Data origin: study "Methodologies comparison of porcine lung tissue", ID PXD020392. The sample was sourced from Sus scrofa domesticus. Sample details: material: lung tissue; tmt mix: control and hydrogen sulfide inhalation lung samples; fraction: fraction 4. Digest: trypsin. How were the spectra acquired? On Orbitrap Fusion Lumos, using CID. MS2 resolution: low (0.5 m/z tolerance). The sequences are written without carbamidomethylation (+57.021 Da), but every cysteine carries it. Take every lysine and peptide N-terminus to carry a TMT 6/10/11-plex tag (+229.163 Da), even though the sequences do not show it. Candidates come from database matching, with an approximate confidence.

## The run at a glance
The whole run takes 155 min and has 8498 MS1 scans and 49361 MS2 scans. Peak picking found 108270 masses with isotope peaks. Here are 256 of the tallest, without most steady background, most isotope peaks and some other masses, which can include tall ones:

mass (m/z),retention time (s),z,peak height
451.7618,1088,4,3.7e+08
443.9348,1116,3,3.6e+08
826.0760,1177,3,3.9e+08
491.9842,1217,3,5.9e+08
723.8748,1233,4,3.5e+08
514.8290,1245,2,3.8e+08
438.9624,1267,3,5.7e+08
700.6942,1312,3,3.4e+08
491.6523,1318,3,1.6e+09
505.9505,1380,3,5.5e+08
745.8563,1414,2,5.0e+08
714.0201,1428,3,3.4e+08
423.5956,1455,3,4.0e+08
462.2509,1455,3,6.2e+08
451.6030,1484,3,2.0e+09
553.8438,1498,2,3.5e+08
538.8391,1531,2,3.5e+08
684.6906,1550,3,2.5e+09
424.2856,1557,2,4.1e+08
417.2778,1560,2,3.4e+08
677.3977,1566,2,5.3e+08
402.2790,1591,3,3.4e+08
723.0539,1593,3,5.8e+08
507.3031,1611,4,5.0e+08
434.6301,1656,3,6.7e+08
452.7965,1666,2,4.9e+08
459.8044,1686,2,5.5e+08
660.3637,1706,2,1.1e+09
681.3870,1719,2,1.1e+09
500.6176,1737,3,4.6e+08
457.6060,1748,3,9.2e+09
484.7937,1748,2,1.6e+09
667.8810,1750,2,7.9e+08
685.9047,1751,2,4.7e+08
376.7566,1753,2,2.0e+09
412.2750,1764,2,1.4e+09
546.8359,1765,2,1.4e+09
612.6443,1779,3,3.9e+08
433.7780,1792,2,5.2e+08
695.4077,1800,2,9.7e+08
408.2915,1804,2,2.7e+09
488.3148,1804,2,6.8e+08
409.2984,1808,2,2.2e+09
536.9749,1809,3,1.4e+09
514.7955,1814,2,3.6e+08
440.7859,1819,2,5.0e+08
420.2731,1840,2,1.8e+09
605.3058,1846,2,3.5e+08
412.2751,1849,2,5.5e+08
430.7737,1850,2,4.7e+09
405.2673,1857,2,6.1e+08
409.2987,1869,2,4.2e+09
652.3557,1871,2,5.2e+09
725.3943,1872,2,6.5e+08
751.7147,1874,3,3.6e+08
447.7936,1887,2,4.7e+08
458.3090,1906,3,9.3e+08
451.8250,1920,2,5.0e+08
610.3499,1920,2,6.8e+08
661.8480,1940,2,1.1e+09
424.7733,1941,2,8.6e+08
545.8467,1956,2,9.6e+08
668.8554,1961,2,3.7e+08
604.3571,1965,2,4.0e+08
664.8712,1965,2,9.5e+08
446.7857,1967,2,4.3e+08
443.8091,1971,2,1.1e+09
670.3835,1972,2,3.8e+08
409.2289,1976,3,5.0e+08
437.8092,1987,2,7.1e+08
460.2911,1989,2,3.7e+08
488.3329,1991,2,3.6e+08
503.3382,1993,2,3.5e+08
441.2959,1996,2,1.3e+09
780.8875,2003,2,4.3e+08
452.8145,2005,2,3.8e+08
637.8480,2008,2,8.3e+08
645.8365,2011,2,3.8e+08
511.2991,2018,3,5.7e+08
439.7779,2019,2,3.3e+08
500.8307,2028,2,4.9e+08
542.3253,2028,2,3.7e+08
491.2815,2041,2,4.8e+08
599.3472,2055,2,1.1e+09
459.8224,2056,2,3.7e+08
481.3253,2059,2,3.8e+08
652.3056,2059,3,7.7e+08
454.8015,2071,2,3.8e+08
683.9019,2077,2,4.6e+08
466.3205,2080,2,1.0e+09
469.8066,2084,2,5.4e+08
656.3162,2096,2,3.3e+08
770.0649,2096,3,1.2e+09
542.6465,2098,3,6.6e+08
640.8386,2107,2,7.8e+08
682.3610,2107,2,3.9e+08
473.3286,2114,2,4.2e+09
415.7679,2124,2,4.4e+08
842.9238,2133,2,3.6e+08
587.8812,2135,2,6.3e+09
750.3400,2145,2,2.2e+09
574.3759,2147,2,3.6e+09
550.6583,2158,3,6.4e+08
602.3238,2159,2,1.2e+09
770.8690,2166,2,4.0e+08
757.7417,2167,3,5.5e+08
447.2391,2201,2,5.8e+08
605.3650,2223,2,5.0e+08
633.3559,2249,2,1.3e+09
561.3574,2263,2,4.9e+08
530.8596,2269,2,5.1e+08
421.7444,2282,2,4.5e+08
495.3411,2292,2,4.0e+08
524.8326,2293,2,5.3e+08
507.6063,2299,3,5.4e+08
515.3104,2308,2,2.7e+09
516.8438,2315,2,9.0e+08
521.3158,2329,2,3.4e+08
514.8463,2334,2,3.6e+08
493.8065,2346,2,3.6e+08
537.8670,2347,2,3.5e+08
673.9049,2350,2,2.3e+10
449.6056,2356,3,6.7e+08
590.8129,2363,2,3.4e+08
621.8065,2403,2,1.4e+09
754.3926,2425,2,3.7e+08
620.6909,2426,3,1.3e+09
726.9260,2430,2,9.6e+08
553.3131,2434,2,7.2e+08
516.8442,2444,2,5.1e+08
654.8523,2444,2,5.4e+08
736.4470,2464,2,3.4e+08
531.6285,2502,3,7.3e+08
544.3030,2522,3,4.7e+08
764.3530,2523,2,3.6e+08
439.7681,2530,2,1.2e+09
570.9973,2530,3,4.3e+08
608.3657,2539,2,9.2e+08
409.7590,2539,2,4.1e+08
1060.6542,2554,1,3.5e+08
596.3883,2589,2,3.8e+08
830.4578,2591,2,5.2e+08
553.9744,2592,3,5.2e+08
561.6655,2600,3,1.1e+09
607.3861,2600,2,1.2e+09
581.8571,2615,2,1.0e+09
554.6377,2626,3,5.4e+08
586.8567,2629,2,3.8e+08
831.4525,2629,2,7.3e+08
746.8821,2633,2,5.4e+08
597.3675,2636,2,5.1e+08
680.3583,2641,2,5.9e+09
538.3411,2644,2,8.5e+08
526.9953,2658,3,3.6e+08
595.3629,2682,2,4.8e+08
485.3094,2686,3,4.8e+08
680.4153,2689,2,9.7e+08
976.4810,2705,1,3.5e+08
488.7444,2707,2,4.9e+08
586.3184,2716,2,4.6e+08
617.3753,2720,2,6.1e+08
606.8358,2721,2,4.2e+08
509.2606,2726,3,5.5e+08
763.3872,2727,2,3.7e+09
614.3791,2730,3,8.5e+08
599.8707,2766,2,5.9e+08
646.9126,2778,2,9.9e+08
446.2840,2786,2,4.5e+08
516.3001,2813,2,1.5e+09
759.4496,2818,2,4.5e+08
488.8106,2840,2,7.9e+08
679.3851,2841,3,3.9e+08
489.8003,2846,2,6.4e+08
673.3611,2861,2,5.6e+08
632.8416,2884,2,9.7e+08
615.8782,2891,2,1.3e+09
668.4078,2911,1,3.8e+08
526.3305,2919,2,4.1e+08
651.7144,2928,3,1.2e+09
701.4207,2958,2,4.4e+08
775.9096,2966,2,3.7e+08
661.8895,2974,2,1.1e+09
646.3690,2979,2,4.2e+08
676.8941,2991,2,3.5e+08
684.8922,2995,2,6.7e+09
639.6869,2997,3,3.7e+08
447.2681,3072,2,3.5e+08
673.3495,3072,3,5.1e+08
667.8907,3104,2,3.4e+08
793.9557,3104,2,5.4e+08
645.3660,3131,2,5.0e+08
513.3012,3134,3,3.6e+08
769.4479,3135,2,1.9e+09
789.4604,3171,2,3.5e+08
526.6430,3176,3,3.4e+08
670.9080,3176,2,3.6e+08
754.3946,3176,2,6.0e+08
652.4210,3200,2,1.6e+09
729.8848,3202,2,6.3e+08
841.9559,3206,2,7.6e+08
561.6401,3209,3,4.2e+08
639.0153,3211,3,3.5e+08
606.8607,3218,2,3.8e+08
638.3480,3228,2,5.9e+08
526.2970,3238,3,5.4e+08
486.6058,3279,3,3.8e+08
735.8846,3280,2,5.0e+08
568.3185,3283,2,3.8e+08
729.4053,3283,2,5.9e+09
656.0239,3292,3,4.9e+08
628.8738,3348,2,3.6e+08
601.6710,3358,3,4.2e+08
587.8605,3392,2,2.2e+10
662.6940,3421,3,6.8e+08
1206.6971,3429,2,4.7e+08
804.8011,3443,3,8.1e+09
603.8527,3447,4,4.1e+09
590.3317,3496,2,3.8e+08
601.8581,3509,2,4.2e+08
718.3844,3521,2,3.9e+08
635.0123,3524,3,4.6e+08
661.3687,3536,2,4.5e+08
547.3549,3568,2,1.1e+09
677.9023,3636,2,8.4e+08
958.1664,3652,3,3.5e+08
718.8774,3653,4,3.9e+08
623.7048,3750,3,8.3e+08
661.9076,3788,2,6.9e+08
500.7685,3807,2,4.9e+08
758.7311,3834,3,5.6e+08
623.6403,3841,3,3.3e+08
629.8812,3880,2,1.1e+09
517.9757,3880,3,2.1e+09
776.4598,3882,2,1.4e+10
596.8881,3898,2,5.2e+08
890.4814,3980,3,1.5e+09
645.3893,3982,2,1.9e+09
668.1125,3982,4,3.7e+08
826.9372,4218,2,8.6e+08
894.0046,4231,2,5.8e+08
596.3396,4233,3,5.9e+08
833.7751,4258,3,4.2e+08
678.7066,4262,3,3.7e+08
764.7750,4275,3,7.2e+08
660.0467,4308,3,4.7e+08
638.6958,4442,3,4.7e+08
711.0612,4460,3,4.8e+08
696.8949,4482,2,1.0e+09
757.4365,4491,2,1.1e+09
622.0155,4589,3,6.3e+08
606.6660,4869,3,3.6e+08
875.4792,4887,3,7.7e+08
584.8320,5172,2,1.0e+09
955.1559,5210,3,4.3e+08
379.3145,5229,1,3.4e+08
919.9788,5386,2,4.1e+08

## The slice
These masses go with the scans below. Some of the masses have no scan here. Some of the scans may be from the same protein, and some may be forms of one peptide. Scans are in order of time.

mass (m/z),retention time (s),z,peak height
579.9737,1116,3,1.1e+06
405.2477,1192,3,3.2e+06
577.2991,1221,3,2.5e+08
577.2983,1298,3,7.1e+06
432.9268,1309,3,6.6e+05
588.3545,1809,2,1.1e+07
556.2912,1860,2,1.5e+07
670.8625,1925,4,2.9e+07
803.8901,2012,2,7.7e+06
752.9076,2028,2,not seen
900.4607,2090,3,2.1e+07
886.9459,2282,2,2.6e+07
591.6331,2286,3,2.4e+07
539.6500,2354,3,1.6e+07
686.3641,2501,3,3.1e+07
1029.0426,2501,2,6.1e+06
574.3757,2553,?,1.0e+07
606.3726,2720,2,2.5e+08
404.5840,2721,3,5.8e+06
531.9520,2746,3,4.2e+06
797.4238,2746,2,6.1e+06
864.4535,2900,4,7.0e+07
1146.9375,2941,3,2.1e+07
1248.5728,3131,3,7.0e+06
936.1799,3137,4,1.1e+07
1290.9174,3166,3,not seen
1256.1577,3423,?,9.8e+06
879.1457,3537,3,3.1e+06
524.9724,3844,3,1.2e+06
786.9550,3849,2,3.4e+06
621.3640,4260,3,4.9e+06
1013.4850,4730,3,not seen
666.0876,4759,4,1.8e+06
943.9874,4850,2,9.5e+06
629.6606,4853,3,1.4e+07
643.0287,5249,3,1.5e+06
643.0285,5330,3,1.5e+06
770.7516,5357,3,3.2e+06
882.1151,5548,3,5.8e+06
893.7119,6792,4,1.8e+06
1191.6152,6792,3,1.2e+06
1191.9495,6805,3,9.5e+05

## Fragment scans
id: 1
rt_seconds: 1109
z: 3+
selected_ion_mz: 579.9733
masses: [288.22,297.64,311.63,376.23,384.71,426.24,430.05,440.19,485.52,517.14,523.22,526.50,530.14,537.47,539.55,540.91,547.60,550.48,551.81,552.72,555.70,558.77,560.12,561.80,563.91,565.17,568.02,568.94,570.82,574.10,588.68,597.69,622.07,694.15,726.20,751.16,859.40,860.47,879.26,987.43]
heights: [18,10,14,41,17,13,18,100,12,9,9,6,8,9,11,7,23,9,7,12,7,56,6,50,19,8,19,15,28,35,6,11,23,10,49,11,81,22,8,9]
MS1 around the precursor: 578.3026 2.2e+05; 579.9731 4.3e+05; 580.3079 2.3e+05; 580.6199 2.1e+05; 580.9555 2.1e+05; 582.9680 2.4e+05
Leading candidate: ASPHEQPSGTTLQR
Est. probability: 0.90
Also possible: none in contention
Annotation: 517.14 is y4, 859.40 is y8, 430.05 is y8^2+, 987.43 is y9, 558.77 is y10^2+, 622.07 is b4, 311.63 is b4^2+, 751.16 is b5, 376.23 is b5^2+, 879.26 is b6, 440.19 is b6^2+, 523.22 is b8-H2O^2+, 551.81 is b9-H2O^2+, 574.10 is p-H2O^3+, 860.47 is y8 13C

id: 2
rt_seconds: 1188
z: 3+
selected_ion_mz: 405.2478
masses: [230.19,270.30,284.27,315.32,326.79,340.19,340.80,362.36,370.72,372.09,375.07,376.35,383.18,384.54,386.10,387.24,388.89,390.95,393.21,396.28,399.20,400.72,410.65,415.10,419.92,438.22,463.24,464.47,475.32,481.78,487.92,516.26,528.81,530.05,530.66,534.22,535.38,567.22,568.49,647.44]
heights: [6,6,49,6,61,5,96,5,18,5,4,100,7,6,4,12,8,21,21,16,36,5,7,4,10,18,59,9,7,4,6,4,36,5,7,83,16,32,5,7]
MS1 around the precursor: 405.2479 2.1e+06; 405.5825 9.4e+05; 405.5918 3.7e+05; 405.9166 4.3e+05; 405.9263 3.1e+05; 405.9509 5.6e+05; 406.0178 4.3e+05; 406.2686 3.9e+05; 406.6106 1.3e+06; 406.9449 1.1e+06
Leading candidate: AHEIASK
Est. probability: 0.99
Also possible: none in contention
Annotation: 463.24 is y2, 534.22 is y3, 647.44 is y4, 388.89 is y5^2+, 438.22 is b2, 567.22 is b3, 284.27 is b3^2+, 340.80 is b4^2+, 419.92 is b6^2+, 516.26 is y3-H2O, 376.35 is b5^2+ or y1, 399.20 is p-H2O^3+, 535.38 is y3 13C

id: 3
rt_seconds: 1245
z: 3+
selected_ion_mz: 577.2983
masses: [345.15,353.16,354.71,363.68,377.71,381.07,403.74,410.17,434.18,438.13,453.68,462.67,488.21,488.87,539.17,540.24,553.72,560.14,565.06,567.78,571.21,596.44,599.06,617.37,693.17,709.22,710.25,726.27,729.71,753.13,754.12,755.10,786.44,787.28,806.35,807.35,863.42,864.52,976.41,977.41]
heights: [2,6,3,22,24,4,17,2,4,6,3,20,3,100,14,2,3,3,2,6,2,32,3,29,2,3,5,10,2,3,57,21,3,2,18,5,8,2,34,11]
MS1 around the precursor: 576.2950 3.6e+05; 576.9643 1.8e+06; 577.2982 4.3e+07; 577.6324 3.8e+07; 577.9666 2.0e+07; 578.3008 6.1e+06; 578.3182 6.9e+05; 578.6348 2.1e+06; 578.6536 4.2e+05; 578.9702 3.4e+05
Leading candidate: DGASGHP[Oxidation]GPIGPP[Oxidation]GPR
Est. probability: 0.65
Also possible: anything else (0.35)
Annotation: 539.17 is y5, 709.22 is y7, 806.35 is y8, 403.74 is y8^2+, 863.42 is y9, 976.41 is y10, 488.87 is y10^2+, 345.15 is b1, 560.14 is b4, 617.37 is b5, 754.12 is b6, 377.71 is b6^2+, 434.18 is b7^2+, 567.78 is b10^2+, 596.44 is b11^2+, 453.68 is b8-H2O^2+, 726.27 is a6, 462.67 is b8^2+ or y15^3+, 540.24 is y5 13C, 755.10 is b6 13C, 807.35 is y8 13C, 864.52 is y9 13C, 977.41 is y10 13C

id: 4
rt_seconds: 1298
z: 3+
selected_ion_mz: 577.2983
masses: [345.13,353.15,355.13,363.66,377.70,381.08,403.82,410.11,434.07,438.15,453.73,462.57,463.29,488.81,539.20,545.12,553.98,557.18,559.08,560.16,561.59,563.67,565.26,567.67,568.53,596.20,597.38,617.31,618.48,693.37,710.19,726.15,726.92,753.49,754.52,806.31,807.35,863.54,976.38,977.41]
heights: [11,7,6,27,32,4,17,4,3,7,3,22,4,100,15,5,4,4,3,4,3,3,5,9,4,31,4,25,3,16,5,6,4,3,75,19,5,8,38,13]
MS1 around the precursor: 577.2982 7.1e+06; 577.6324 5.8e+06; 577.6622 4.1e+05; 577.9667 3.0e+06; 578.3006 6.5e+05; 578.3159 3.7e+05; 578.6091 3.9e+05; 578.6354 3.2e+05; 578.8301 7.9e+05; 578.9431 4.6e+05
Leading candidate: DGASGHP[Oxidation]GPIGPP[Oxidation]GPR
Est. probability: 0.65
Also possible: anything else (0.35)
Annotation: 539.20 is y5, 596.20 is y6, 355.13 is y7^2+, 806.31 is y8, 403.82 is y8^2+, 863.54 is y9, 976.38 is y10, 488.81 is y10^2+, 557.18 is y11^2+, 693.37 is y15^2+, 345.13 is b1, 560.16 is b4, 617.31 is b5, 754.52 is b6, 377.70 is b6^2+, 567.67 is b10^2+, 462.57 is b8^2+ or y15^3+, 597.38 is y6 13C, 618.48 is b5 13C, 807.35 is y8 13C, 977.41 is y10 13C

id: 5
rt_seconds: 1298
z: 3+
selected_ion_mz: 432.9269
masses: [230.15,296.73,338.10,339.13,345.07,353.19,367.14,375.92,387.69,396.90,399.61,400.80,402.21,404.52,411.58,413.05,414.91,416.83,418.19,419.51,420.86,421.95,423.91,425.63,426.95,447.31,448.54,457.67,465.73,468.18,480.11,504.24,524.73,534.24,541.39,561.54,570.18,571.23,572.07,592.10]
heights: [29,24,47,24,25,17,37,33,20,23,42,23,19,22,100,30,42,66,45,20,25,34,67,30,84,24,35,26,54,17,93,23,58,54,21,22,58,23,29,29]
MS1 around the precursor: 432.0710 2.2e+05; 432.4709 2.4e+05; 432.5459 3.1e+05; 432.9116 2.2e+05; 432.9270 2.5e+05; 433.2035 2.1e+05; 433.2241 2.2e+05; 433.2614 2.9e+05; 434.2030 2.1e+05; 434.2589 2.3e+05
Leading candidate: HPQLSEK
Est. probability: 0.95
Also possible: none in contention
Annotation: 375.92 is y1, 465.73 is y6^2+, 367.14 is b1, 396.90 is b5^2+, 387.69 is b5-H2O^2+, 296.73 is b3^2+ or y3^2+, 353.19 is y4^2+ or b4^2+, 592.10 is y3 or b3, 426.95 is p-H2O^3+

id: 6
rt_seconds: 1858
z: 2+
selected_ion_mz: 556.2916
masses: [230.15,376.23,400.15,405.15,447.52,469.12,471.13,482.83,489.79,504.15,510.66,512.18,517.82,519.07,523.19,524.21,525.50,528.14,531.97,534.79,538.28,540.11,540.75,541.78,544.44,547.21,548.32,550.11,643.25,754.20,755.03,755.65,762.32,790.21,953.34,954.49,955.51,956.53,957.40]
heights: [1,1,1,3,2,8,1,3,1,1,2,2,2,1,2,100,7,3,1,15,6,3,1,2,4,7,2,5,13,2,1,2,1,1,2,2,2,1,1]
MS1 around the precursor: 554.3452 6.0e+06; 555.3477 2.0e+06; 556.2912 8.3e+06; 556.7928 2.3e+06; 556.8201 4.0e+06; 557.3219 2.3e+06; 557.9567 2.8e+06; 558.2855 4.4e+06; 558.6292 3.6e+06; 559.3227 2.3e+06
Leading candidate: AVAGDFM[Oxidation]R
Est. probability: 0.90
Also possible: none in contention
Annotation: 469.12 is y3, 528.14 is b4, 643.25 is b5, 547.21 is p-H2O^2+

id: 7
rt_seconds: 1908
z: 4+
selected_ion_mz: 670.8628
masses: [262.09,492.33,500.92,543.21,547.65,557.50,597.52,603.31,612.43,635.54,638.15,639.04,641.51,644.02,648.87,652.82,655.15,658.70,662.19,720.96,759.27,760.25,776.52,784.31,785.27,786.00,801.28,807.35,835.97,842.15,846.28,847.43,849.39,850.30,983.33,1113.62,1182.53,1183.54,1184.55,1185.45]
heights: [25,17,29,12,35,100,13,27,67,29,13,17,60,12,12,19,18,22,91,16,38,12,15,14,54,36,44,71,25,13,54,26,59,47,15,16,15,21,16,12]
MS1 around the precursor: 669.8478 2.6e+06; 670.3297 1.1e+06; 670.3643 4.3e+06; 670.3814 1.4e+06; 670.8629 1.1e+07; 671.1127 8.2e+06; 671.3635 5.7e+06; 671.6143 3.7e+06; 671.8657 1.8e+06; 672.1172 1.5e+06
Leading candidate: KPTSQIPETEQHSSPALESR
Est. probability: 0.99
Also possible: none in contention
Annotation: 262.09 is y2, 759.27 is y7, 846.28 is y8, 983.33 is y9, 492.33 is y9^2+, 784.31 is y14^2+, 500.92 is b5^2+, 1113.62 is b6, 557.50 is b6^2+, 720.96 is b9^2+, 849.39 is b11^2+, 612.43 is b12^3+, 641.51 is b13^3+, 807.35 is b18^3+, 655.15 is y6-NH3, 776.52 is b10-H2O^2+, 785.27 is b10^2+ or b3, 760.25 is y7 13C, 847.43 is y8 13C

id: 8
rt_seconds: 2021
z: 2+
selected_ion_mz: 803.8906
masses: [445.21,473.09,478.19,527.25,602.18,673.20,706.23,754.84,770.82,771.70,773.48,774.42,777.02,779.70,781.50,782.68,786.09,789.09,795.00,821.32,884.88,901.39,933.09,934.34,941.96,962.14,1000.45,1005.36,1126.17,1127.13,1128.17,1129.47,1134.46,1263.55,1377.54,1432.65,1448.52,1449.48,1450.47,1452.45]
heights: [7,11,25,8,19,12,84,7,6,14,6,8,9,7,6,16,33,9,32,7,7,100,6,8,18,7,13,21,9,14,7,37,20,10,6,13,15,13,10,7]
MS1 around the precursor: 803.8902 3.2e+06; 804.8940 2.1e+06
Leading candidate: NEEALDVESSER
Est. probability: 0.99
Also possible: none in contention
Annotation: 478.19 is y4, 706.23 is y6, 821.32 is y7, 934.34 is y8, 1005.36 is y9, 1134.46 is y10, 1263.55 is y11, 473.09 is b2, 602.18 is b3, 673.20 is b4, 901.39 is b6, 1000.45 is b7, 1129.47 is b8, 1432.65 is b11, 445.21 is a2, 795.00 is p-H2O^2+

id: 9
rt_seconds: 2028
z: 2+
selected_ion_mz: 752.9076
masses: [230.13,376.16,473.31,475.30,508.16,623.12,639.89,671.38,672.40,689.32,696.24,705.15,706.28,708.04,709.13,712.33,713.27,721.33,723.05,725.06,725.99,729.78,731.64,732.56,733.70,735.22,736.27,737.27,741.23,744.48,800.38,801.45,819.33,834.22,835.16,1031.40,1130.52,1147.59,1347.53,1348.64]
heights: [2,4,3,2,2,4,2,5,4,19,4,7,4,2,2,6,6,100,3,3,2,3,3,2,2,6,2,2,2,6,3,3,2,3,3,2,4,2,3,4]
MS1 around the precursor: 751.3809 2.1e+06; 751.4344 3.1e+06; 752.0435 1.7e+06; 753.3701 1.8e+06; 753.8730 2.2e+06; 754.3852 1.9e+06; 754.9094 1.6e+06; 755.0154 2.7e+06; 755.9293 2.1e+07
Leading candidate: ECADEPVVK
Est. probability: 0.90
Also possible: none in contention
Annotation: 376.16 is y1, 475.30 is y2, 671.38 is y4, 800.38 is y5, 705.15 is b4, 834.22 is b5

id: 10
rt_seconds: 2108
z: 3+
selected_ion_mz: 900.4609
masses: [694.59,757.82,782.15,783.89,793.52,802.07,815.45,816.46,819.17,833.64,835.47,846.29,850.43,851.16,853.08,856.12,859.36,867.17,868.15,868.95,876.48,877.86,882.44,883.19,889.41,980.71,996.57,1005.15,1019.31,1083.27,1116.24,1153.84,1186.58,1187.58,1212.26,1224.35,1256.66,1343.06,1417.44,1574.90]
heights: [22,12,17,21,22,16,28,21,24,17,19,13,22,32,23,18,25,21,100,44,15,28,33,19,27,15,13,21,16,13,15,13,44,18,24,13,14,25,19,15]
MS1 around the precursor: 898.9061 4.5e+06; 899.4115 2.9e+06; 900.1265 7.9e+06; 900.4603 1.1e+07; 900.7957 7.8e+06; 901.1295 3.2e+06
Leading candidate: SEGAVQGEGAAPAATGGDQPPSTGK selected as M+1
Est. probability: 0.60
Also possible: MNQGVSSSLALDVDGHGRGGSGRGR (0.10); anything else (0.30)
More than one sequence is compatible with the scan.
Annotation under the best match: 815.45 is y6, 1186.58 is b11, 1083.27 is b22^2+, 1256.66 is y11-NH3, 819.17 is y16-H2O^2+, 1187.58 is b11 13C

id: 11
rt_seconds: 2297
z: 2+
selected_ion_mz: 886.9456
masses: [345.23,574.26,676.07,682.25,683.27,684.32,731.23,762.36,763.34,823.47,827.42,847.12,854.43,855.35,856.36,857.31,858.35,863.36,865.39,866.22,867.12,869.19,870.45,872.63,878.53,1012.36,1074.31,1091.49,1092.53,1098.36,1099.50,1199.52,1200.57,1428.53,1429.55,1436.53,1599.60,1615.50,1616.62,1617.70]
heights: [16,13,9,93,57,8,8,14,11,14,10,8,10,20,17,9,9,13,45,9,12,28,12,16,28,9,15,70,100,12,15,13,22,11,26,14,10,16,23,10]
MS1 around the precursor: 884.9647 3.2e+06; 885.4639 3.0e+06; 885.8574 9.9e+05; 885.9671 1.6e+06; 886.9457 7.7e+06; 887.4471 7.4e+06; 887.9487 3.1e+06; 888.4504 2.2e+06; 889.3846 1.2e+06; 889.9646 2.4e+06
Leading candidate: DTQTSITDSSAVYR
Est. probability: 0.90
Also possible: none in contention
Annotation: 682.25 is y6, 1098.36 is y10, 1199.52 is y11, 1428.53 is y13, 345.23 is b1, 574.26 is b3, 762.36 is b5, 1091.49 is b8, 858.35 is b6-NH3

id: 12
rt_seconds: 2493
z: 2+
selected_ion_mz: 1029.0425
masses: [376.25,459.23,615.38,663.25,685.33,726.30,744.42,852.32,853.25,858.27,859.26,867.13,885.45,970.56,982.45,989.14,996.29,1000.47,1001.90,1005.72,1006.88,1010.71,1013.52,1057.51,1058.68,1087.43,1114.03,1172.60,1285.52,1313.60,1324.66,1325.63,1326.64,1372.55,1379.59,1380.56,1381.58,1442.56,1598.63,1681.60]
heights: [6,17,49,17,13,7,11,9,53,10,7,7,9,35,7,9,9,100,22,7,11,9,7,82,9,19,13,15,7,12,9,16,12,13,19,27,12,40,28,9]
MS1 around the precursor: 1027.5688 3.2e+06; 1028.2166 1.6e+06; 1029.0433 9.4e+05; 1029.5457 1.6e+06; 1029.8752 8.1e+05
Leading candidate: GATPESLDSPEEPAAK
Est. probability: 0.99
Also possible: none in contention
Annotation: 376.25 is y1, 615.38 is y4, 744.42 is y5, 970.56 is y7, 1057.51 is y8, 1172.60 is y9, 1372.55 is y11, 1598.63 is y13, 459.23 is b3, 685.33 is b5, 885.45 is b7, 1000.47 is b8, 1087.43 is b9, 1313.60 is b11, 1442.56 is b12, 726.30 is y5-H2O, 982.45 is b8-H2O, 1058.68 is y8 13C

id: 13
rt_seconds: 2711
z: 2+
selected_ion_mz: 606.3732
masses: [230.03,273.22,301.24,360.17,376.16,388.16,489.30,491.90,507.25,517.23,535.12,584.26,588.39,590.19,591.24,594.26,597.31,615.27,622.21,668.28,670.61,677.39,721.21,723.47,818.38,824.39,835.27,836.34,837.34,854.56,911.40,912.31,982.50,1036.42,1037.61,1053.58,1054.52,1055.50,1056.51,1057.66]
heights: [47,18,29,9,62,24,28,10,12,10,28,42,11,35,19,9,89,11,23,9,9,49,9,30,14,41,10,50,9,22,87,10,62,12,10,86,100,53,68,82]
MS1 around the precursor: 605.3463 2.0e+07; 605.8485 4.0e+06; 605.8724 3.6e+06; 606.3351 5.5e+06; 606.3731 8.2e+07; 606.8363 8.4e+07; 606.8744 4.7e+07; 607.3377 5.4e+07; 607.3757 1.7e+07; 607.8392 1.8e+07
Leading candidate: ASFSTLK
Est. probability: 0.99
Also possible: none in contention
Annotation: 376.16 is y1, 489.30 is y2, 590.19 is y3, 677.39 is y4, 824.39 is y5, 911.40 is y6, 301.24 is b1, 388.16 is b2, 535.12 is b3, 622.21 is b4, 836.34 is b6, 517.23 is b3-H2O, 818.38 is b6-H2O, 273.22 is a1, 360.17 is a2, 507.25 is a3, 594.26 is a4, 597.31 is p-H2O^2+, 837.34 is b6 13C, 912.31 is y6 13C

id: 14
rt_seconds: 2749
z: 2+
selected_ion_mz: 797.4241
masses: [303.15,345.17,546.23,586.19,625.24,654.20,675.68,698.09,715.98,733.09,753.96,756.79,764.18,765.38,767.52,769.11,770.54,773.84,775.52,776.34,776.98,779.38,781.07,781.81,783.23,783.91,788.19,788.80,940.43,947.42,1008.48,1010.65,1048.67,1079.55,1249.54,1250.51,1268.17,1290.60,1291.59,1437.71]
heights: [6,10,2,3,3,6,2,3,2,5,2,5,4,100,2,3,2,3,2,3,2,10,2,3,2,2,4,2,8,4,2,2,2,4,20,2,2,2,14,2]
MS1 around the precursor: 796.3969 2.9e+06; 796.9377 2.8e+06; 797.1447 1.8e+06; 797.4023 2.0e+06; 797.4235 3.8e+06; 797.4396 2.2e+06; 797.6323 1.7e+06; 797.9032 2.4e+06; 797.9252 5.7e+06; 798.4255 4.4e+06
Leading candidate: DPPDAQLLPDQR
Est. probability: 0.90
Also possible: none in contention
Annotation: 303.15 is y2, 940.43 is y8, 1249.54 is y11, 625.24 is y11^2+, 345.17 is b1, 654.20 is b4, 1079.55 is b8, 1291.59 is b10, 1250.51 is y11 13C

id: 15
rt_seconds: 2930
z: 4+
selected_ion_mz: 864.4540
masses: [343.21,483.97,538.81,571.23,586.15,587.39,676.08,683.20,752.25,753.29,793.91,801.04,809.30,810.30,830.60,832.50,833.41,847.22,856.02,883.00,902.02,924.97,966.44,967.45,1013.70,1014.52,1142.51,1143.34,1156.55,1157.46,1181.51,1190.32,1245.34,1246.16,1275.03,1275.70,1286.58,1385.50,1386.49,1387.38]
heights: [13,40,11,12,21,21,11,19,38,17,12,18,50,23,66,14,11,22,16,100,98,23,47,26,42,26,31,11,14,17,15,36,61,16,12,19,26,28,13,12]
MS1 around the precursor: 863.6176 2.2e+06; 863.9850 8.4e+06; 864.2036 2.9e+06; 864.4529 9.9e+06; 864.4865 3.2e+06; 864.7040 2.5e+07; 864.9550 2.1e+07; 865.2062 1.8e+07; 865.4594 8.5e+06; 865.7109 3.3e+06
Leading candidate: GPTGPIGPP[Oxidation]GP[Oxidation]AGQP[Oxidation]GDKGESGAP[Oxidation]GLP[Oxidation]GIAGPR
Est. probability: 0.25
Also possible: anything else (0.75)
Annotation: 683.20 is y7, 966.44 is y10, 483.97 is y10^2+, 1181.51 is y13, 1190.32 is y23^2+, 793.91 is y23^3+, 1275.03 is y25^2+, 883.00 is y26^3+, 902.02 is y27^3+, 752.25 is b6, 809.30 is b7, 1245.34 is b23^2+, 538.81 is b10^2+ or y12-H2O^2+, 753.29 is b6 13C, 810.30 is b7 13C, 967.45 is y10 13C

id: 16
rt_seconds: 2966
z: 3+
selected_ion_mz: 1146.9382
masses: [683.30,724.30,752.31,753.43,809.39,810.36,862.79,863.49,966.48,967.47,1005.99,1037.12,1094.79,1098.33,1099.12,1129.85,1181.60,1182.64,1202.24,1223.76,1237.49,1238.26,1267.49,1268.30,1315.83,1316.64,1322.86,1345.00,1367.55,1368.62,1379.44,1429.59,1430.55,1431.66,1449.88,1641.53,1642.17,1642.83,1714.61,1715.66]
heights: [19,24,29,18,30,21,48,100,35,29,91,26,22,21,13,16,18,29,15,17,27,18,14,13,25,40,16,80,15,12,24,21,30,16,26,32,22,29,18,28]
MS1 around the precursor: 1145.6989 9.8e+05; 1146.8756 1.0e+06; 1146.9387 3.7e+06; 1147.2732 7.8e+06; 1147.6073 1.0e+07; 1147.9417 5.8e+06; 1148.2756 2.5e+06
Leading candidate: GPTGPIGPP[Oxidation]GPAGQP[Oxidation]GDKGESGAP[Oxidation]GLP[Oxidation]GIAGPR
Est. probability: 0.35
Also possible: anything else (0.65)
Annotation: 683.30 is y7, 966.48 is y10, 1181.60 is y13, 1367.55 is y15, 862.79 is y16^2+, 1005.99 is y19^2+, 1098.33 is y21^2+, 1267.49 is y25^2+, 1315.83 is y26^2+, 752.31 is b6, 809.39 is b7, 1429.59 is b14, 1714.61 is b17, 1129.85 is b20^2+, 1237.49 is b23^2+, 724.30 is a6, 753.43 is b6 13C, 1368.62 is y15 13C

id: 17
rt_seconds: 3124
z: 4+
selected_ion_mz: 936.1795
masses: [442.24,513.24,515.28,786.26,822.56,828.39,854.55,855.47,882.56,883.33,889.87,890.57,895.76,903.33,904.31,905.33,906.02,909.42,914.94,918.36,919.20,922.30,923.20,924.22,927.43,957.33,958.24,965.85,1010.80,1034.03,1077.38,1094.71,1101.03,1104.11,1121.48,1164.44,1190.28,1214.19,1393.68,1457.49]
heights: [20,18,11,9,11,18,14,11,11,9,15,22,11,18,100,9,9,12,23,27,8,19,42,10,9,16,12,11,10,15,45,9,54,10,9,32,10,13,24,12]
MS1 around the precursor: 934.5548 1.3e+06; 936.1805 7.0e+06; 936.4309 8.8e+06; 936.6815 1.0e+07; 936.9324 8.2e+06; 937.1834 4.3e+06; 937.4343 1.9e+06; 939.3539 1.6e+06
Leading candidate: GPPPEEEEEEEEEEEEEATKEDAEAPGIR
Est. probability: 0.60
Also possible: anything else (0.40)
Annotation: 442.24 is y4, 513.24 is y5, 828.39 is y8, 957.33 is y9, 1164.44 is b18^2+, 1457.49 is b21^2+, 958.24 is y9 13C

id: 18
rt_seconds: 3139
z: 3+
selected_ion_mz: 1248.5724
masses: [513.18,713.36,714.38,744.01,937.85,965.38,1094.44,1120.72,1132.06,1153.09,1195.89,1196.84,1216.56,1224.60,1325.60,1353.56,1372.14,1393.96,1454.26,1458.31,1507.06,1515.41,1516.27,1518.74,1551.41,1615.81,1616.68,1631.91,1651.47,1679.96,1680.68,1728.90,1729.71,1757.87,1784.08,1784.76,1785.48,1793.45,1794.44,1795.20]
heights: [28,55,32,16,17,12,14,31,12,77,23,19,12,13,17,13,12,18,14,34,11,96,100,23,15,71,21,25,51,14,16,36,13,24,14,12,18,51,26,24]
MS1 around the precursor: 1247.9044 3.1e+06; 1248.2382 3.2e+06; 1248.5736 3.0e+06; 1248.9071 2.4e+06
Leading candidate: GPPPEEEEEEEEEEEEEATKEDAEAPGIR selected as M+2
Est. probability: 0.90
Also possible: none in contention
Annotation: 513.18 is y5, 713.36 is y7, 744.01 is y12^2+, 1615.81 is y13, 937.85 is y15^2+, 1195.89 is y19^2+, 1679.96 is y27^2+, 965.38 is b7, 1094.44 is b8, 1515.41 is b22^2+, 1784.08 is b28^2+, 714.38 is y7 13C, 1616.68 is y13 13C

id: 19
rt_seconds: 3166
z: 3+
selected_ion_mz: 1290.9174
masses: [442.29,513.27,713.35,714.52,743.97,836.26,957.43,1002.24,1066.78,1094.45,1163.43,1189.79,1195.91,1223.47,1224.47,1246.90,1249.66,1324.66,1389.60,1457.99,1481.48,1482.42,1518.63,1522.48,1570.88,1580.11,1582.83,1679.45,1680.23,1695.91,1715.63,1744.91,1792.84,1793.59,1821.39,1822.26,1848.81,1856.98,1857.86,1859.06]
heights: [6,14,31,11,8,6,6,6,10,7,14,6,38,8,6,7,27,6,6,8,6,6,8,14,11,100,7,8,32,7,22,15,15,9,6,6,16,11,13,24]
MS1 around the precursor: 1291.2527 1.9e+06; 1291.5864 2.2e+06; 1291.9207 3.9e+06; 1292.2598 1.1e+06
Leading candidate: GPPPEEEEEEEEEEEEEEATKEDAEAPGIR
Est. probability: 0.99
Also possible: none in contention
Annotation: 442.29 is y4, 513.27 is y5, 713.35 is y7, 957.43 is y9, 743.97 is y12^2+, 1744.91 is y14, 1002.24 is y16^2+, 1066.78 is y17^2+, 1389.60 is y22^2+, 1518.63 is y24^2+, 1582.83 is y25^2+, 1695.91 is y27^2+, 1163.43 is y28^3+, 836.26 is b6, 1094.45 is b8, 1223.47 is b9, 1481.48 is b11, 1457.99 is b21^2+, 1522.48 is b22^2+, 1580.11 is b23^2+, 1715.63 is b26^2+, 1848.81 is b29^2+, 1856.98 is y15-NH3, 1570.88 is b23-H2O^2+, 1195.91 is y19^2+ or y29^3+, 714.52 is y7 13C, 1224.47 is b9 13C, 1482.42 is b11 13C, 1857.86 is y15-NH3 13C

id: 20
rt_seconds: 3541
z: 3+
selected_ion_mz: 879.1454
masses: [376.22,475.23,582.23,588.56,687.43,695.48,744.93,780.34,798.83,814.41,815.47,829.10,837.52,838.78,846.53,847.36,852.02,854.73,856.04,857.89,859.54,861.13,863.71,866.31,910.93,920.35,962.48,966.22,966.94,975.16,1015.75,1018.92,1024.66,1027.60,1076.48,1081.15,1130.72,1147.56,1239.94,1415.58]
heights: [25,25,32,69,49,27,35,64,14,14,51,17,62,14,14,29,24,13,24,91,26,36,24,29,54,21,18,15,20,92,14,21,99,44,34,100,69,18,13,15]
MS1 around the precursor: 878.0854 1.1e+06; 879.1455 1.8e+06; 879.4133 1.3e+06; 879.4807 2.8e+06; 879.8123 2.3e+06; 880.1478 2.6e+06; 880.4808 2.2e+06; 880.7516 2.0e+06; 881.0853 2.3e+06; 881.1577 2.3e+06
Leading candidate: SHQPGPSPQEDVANFQVLVK
Est. probability: 0.99
Also possible: none in contention
Annotation: 376.22 is y1, 475.23 is y2, 687.43 is y4, 815.47 is y5, 962.48 is y6, 1076.48 is y7, 1147.56 is y8, 1027.60 is y17^2+, 582.23 is b3, 920.35 is b7, 695.48 is b11^2+, 744.93 is b12^2+, 780.34 is b13^2+, 837.52 is b14^2+, 910.93 is b15^2+, 975.16 is b16^2+, 1024.66 is b17^2+, 1081.15 is b18^2+, 1130.72 is b19^2+

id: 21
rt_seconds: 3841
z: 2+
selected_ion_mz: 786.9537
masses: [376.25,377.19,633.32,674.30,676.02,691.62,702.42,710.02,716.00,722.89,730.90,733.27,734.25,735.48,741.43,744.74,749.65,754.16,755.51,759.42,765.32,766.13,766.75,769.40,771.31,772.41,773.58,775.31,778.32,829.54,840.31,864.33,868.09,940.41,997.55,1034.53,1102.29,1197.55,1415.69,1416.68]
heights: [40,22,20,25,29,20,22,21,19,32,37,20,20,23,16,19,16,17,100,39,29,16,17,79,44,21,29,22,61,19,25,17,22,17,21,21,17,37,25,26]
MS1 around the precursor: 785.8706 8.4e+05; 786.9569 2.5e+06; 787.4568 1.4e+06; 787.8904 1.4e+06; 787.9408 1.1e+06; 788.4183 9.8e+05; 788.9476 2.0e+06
Leading candidate: FYGLETGSLK
Est. probability: 0.99
Also possible: none in contention
Annotation: 376.25 is y1, 633.32 is y4, 377.19 is b1, 940.41 is b6, 997.55 is b7, 1197.55 is b9, 778.32 is p-H2O^2+

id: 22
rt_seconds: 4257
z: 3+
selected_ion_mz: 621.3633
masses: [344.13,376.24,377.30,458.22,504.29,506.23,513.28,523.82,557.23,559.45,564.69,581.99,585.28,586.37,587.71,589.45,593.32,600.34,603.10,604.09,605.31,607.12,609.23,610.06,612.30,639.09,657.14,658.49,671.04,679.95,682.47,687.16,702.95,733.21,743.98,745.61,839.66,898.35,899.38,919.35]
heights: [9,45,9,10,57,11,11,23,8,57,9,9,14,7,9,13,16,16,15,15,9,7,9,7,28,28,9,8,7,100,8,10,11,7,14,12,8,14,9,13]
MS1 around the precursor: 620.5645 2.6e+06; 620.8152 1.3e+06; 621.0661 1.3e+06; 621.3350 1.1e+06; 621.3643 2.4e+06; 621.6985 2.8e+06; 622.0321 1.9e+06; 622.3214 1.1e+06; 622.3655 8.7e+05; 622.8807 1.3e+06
Leading candidate: GLISPSDFAQLQK
Est. probability: 0.99
Also possible: none in contention
Annotation: 376.24 is y1, 504.29 is y2, 513.28 is b3, 600.34 is b4, 523.82 is b8^2+, 559.45 is b9^2+, 679.95 is b11^2+, 743.98 is b12^2+, 671.04 is b11-H2O^2+, 377.30 is y1 13C

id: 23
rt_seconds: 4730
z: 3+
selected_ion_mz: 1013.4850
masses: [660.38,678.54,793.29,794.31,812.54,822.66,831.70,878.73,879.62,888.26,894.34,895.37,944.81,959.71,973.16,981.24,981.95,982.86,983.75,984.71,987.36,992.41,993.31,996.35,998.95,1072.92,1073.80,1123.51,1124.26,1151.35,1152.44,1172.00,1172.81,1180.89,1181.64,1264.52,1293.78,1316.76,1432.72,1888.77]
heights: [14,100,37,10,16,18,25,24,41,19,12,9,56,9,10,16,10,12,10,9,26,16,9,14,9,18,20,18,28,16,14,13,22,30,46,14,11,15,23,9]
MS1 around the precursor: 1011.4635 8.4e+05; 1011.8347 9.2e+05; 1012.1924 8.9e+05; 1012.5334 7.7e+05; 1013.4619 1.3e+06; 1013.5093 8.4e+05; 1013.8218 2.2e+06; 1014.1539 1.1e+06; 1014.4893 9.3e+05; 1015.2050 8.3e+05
Leading candidate: GNLGM[Oxidation]NCQQALQTLIQETDPGADYR
Est. probability: 0.90
Also possible: none in contention
Annotation: 793.29 is y7, 894.34 is y8, 1151.35 is y10, 1264.52 is y11, 992.41 is b7, 831.70 is b13^2+, 888.26 is b14^2+, 944.81 is b15^2+, 1072.92 is b17^2+, 1123.51 is b18^2+, 1180.89 is b19^2+, 1293.78 is b22^2+, 822.66 is b13-H2O^2+, 1172.00 is b19-H2O^2+, 660.38 is b10^2+ or y6-H2O, 1432.72 is b11 or b24^2+, 794.31 is y7 13C, 993.31 is b7 13C, 1152.44 is y10 13C

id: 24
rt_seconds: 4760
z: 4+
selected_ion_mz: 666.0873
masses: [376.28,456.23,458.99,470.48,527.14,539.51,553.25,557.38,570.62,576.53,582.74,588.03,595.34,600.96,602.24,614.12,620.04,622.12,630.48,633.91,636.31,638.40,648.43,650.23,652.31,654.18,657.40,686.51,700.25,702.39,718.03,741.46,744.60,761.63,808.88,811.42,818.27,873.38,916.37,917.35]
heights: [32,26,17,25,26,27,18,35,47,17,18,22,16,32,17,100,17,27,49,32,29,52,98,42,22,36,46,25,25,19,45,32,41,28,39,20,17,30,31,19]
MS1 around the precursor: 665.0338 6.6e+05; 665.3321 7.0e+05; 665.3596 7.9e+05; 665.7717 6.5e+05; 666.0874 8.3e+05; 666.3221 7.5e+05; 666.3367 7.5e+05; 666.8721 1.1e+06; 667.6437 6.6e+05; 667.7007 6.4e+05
Leading candidate: ETIEDVEEM[Oxidation]LSSLPGVTSVHSR selected as M+1
Est. probability: 0.50
Also possible: anything else (0.50)
Annotation: 686.51 is y6, 470.48 is y9^2+, 570.62 is y11^2+, 614.12 is y12^2+, 808.88 is y15^2+, 539.51 is y15^3+, 873.38 is y16^2+, 702.39 is b4, 916.37 is b6, 761.63 is b11^2+, 917.35 is b6 13C

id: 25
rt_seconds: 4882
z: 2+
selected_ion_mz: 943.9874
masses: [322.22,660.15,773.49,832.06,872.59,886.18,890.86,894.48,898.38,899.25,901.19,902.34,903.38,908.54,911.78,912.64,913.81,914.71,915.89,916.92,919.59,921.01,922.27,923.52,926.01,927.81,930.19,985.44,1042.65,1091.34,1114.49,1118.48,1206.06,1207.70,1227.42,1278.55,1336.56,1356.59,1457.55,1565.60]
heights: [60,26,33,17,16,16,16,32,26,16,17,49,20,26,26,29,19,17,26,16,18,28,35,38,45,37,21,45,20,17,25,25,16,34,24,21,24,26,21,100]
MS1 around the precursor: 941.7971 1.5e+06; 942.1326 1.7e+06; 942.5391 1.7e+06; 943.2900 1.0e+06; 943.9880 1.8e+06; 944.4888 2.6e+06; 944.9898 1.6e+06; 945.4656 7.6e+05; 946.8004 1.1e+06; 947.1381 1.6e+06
Leading candidate: SITELESFAATADFR
Est. probability: 0.99
Also possible: none in contention
Annotation: 322.22 is y2, 898.38 is y8, 985.44 is y9, 1114.49 is y10, 1227.42 is y11, 1356.59 is y12, 1457.55 is y13, 660.15 is b4, 773.49 is b5, 902.34 is b6, 1207.70 is b9, 1278.55 is b10, 1565.60 is b13, 1118.48 is b8-H2O, 899.25 is y8 13C, 903.38 is b6 13C

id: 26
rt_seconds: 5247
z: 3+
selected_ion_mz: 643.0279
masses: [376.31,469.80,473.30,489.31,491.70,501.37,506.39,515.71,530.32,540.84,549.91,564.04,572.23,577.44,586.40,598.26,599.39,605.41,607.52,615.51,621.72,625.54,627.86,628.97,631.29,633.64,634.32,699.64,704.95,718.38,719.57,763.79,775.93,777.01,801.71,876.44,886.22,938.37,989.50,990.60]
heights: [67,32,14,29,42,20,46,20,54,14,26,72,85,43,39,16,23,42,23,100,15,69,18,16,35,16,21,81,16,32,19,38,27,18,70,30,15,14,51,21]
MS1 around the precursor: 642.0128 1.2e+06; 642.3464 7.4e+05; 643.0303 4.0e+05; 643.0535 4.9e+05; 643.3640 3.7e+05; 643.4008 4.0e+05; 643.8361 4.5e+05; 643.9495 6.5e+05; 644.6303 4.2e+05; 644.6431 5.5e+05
Leading candidate: LYQEIIHYFDK
Est. probability: 0.99
Also possible: none in contention
Annotation: 376.31 is y1, 801.71 is y4, 938.37 is y5, 469.80 is y5^2+, 506.39 is b2, 634.32 is b3, 876.44 is b5, 989.50 is b6, 564.04 is b7^2+, 473.30 is y2-H2O, 990.60 is b6 13C

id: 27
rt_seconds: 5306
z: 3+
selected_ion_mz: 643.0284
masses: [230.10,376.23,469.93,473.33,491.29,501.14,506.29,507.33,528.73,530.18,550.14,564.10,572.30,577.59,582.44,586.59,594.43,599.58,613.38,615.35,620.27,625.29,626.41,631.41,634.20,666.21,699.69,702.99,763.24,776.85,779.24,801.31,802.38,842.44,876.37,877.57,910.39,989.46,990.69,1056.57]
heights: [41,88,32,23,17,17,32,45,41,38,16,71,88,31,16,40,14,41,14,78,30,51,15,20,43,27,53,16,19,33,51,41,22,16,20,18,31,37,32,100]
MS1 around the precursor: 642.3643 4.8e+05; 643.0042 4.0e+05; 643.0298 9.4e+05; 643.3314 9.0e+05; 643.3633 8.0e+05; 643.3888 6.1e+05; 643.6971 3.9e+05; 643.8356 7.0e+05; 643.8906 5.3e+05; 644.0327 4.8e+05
The same precursor as scan 26. Recurring here: scan 26's b2, b3, b5, b6, b7^2+, y1, y4 and y5^2+.
Leading candidate: LYQEIIHYFDK
Est. probability: 0.99
Also possible: none in contention
Annotation: 376.23 is y1, 491.29 is y2, 801.31 is y4, 469.93 is y5^2+, 506.29 is b2, 634.20 is b3, 763.24 is b4, 876.37 is b5, 989.46 is b6, 564.10 is b7^2+, 776.85 is b10^2+, 473.33 is y2-H2O, 620.27 is y3-H2O, 802.38 is y4 13C

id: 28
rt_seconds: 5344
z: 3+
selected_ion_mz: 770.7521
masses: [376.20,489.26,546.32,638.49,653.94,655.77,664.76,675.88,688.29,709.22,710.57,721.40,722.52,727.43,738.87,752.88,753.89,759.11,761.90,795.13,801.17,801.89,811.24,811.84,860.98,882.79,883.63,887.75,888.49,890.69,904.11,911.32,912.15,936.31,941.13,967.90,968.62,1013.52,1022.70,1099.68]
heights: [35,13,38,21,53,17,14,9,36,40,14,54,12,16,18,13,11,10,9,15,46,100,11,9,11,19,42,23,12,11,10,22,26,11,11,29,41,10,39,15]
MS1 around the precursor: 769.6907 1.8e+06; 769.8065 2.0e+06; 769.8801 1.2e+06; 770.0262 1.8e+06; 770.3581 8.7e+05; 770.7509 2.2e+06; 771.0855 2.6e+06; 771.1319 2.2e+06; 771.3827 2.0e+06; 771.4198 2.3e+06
Leading candidate: SFEYIQDYVNIYGLK
Est. probability: 0.90
Also possible: none in contention
Annotation: 376.20 is y1, 489.26 is y2, 546.32 is y3, 709.22 is y4, 936.31 is y6, 721.40 is y10^2+, 638.49 is b8^2+, 688.29 is b9^2+, 801.89 is b11^2+, 882.79 is b12^2+, 911.32 is b13^2+, 967.90 is b14^2+

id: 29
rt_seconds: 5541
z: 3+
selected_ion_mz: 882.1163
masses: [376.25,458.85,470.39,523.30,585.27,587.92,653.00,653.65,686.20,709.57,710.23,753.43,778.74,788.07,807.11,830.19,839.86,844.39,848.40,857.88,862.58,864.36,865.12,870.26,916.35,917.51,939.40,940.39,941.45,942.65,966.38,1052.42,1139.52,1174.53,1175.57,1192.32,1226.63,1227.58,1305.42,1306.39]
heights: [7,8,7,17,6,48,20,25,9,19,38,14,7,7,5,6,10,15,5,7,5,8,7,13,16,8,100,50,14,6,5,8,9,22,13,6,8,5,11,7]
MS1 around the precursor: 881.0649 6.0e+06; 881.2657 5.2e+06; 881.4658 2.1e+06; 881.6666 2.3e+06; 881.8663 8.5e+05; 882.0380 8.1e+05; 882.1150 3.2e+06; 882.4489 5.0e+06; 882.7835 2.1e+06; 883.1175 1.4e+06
Leading candidate: ETIEDVEEMLSSLPGVTSVHSR
Est. probability: 0.90
Also possible: none in contention
Annotation: 585.27 is y5, 686.20 is y6, 939.40 is y9, 470.39 is y9^2+, 1052.42 is y10, 1139.52 is y11, 1226.63 is y12, 916.35 is b6, 458.85 is b6^2+, 523.30 is b7^2+, 1174.53 is b8, 587.92 is b8^2+, 1305.42 is b9, 710.23 is b10^2+, 753.43 is b11^2+, 1192.32 is b20^2+, 844.39 is b13-H2O^2+, 917.51 is b6 13C, 940.39 is y9 13C, 1175.57 is b8 13C, 1227.58 is y12 13C, 1306.39 is b9 13C

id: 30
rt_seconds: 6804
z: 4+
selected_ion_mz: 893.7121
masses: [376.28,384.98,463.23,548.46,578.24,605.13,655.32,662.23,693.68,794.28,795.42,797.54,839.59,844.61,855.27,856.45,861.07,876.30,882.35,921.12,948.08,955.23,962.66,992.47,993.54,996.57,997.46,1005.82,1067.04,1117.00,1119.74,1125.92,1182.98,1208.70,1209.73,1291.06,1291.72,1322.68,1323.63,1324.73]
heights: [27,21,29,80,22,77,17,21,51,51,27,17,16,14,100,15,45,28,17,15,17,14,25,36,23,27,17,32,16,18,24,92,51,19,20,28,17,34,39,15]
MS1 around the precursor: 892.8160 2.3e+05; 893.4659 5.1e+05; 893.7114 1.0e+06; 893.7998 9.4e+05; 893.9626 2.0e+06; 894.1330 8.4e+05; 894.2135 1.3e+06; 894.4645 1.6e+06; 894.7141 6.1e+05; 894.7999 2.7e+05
Leading candidate: ALQLILDVLNPEESQDEDDNVVVTDDSK
Est. probability: 0.90
Also possible: none in contention
Annotation: 376.28 is y1, 463.23 is y2, 578.24 is y3, 794.28 is y5, 992.47 is y7, 948.08 is y15^2+, 1125.92 is y18^2+, 1182.98 is y19^2+, 655.32 is b4, 996.57 is b7, 548.46 is b8^2+, 1208.70 is b9, 1322.68 is b10, 839.59 is b13^2+, 1291.06 is b21^2+, 876.30 is y6-NH3, 795.42 is y5 13C, 993.54 is y7 13C, 997.46 is b7 13C

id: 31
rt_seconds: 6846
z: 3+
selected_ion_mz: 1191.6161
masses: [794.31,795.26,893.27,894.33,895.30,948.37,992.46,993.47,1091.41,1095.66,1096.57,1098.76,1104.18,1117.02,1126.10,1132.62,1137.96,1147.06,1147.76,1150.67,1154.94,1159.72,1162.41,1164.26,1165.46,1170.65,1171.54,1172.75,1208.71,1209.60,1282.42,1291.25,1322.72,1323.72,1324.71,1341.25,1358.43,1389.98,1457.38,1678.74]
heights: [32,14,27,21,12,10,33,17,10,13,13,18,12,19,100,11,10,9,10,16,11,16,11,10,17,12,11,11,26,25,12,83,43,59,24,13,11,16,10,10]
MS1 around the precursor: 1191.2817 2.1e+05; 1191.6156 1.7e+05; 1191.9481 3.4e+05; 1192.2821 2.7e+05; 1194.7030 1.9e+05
Leading candidate: ALQLILDVLNPEESQDEDDNVVVTDDSK selected as M+1
Est. probability: 0.35
Also possible: ALQLILDVLNPEESQDEDDN[Deamidated]VVVTDDSK (0.35); ALQLILDVLNPEESQ[Deamidated]DEDDNVVVTDDSK (0.10); ALQLILDVLN[Deamidated]PEESQDEDDNVVVTDDSK (0.05)
The extra dalton could be deamidation or an isotope peak.
Annotation under the best match: 794.31 is y5, 893.27 is y6, 992.46 is y7, 1091.41 is y8, 948.37 is y15^2+, 1095.66 is b8, 1208.71 is b9, 1322.72 is b10, 1389.98 is b23^2+, 795.26 is y5 13C, 993.47 is y7 13C

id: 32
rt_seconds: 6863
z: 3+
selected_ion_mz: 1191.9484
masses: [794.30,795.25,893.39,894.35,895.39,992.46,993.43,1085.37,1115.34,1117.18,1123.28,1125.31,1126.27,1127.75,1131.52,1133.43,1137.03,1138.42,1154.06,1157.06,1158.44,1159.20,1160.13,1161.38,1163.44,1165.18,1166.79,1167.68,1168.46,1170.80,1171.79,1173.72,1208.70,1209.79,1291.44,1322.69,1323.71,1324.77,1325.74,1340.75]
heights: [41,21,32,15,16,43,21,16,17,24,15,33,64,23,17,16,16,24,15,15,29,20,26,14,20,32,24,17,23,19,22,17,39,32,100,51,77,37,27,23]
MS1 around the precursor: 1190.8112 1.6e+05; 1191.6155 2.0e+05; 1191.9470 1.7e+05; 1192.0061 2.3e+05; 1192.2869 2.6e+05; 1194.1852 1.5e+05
Leading candidate: ALQLILDVLNPEESQDEDDNVVVTDDSK selected as M+2
Est. probability: 0.50
Also possible: anything else (0.50)
Annotation: 794.30 is y5, 893.39 is y6, 992.46 is y7, 1125.31 is y18^2+, 1208.70 is b9, 1322.69 is b10, 1126.27 is b18^2+, 795.25 is y5 13C, 894.35 is y6 13C, 993.43 is y7 13C, 1209.79 is b9 13C

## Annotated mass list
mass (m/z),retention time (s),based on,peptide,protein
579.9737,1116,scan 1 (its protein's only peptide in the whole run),ASPHEQPSGTTLQR,MTSS2 (rests on one peptide)
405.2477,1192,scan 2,AHEIASK,Dedicator of cytokinesis protein 1 (A0A8D1C3M9)
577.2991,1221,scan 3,DGASGHP[Oxidation]GPIGPP[Oxidation]GPR (uncertain),"COL3A1, if the peptide is right"
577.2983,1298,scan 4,DGASGHP[Oxidation]GPIGPP[Oxidation]GPR (uncertain),"COL3A1, if the peptide is right"
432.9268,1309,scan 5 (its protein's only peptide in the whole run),HPQLSEK,ZNF423 (rests on one peptide)
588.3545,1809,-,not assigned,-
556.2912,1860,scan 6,AVAGDFM[Oxidation]R,FKBP10
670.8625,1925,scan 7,KPTSQIPETEQHSSPALESR,MYB binding protein 1a (A0A8D1LAM9)
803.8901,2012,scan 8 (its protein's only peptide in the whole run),NEEALDVESSER,NEO1 (rests on one peptide)
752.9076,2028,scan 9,ECADEPVVK,GLG1
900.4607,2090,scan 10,SEGAVQGEGAAPAATGGDQPPSTGK selected as M+1 (uncertain),"MYB binding protein 1a (A0A8D1LAM9), if the peptide is right"
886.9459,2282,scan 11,DTQTSITDSSAVYR,Signal recognition particle receptor subunit beta (A0A8D1UFE7)
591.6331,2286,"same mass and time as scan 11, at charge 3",DTQTSITDSSAVYR,Signal recognition particle receptor subunit beta (A0A8D1UFE7)
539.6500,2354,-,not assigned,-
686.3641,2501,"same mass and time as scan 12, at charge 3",GATPESLDSPEEPAAK,MYB binding protein 1a (A0A8D1LAM9)
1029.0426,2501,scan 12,GATPESLDSPEEPAAK,MYB binding protein 1a (A0A8D1LAM9)
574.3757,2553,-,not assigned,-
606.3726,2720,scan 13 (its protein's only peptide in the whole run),ASFSTLK,METTL7A (rests on one peptide)
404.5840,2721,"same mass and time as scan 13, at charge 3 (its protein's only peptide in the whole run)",ASFSTLK,METTL7A (rests on one peptide)
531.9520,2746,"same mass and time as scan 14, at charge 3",DPPDAQLLPDQR,SLC15A3
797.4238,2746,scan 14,DPPDAQLLPDQR,SLC15A3
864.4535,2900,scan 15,GPTGPIGPP[Oxidation]GP[Oxidation]AGQP[Oxidation]GDKGESGAP[Oxidation]GLP[Oxidation]GIAGPR (only a guess),"COL3A1, if the peptide is right"
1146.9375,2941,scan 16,GPTGPIGPP[Oxidation]GPAGQP[Oxidation]GDKGESGAP[Oxidation]GLP[Oxidation]GIAGPR (only a guess),"COL3A1, if the peptide is right"
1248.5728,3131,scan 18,GPPPEEEEEEEEEEEEEATKEDAEAPGIR selected as M+2,HDGF
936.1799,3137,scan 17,GPPPEEEEEEEEEEEEEATKEDAEAPGIR (uncertain),"HDGF, if the peptide is right"
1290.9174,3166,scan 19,GPPPEEEEEEEEEEEEEEATKEDAEAPGIR,a variant or close relative of HDGF
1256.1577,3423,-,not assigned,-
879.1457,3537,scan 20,SHQPGPSPQEDVANFQVLVK,SLC15A3
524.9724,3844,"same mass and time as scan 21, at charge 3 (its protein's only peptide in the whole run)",FYGLETGSLK,PHYH (rests on one peptide)
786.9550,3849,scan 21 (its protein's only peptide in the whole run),FYGLETGSLK,PHYH (rests on one peptide)
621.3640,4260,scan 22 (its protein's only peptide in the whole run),GLISPSDFAQLQK,DGKA (rests on one peptide)
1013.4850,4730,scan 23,GNLGM[Oxidation]NCQQALQTLIQETDPGADYR,GLG1
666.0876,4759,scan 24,ETIEDVEEM[Oxidation]LSSLPGVTSVHSR selected as M+1 (only a guess),"PSMD13, if the peptide is right"
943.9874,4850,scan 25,SITELESFAATADFR,RALA
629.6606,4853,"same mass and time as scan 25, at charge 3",SITELESFAATADFR,RALA
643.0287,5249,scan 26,LYQEIIHYFDK,Dedicator of cytokinesis protein 1 (A0A8D1C3M9)
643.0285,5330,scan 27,LYQEIIHYFDK,Dedicator of cytokinesis protein 1 (A0A8D1C3M9)
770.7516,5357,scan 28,SFEYIQDYVNIYGLK,WASHC5
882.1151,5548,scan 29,ETIEDVEEMLSSLPGVTSVHSR,PSMD13
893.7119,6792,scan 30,ALQLILDVLNPEESQDEDDNVVVTDDSK,MYB binding protein 1a (A0A8D1LAM9)
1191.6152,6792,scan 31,ALQLILDVLNPEESQDEDDNVVVTDDSK selected as M+1 (uncertain),MYB binding protein 1a (A0A8D1LAM9)
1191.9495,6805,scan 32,ALQLILDVLNPEESQDEDDNVVVTDDSK selected as M+2 (uncertain),"MYB binding protein 1a (A0A8D1LAM9), if the peptide is right"

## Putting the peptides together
- Scans 2, 26 and 27: 2 peptides of Dedicator of cytokinesis protein 1 (A0A8D1C3M9). These scans cover residues 187-193 and 1276-1286 of its 1925 residues.
- Scans 7, 12, 30 and 31: 3 peptides of MYB binding protein 1a (A0A8D1LAM9). These scans cover residues 493-512, 691-718 and 1578-1593 of its 1647 residues. Scans 10 and 32 may belong here too.
- Scans 9 and 23: 2 peptides of Golgi apparatus protein 1 (GLG1, A0A0B8RVW2). These scans cover residues 188-196 and 473-497 of its 1178 residues.
- Scans 14 and 20: 2 peptides of Solute carrier family 15 member 3 (SLC15A3, A0A480MV35). These scans cover residues 283-314 of its 573 residues.
- Scans 18 and 19: 2 peptides of Hepatoma-derived growth factor (HDGF, A0A0B8RSU5) or of its close relatives. Scan 17 may belong here too.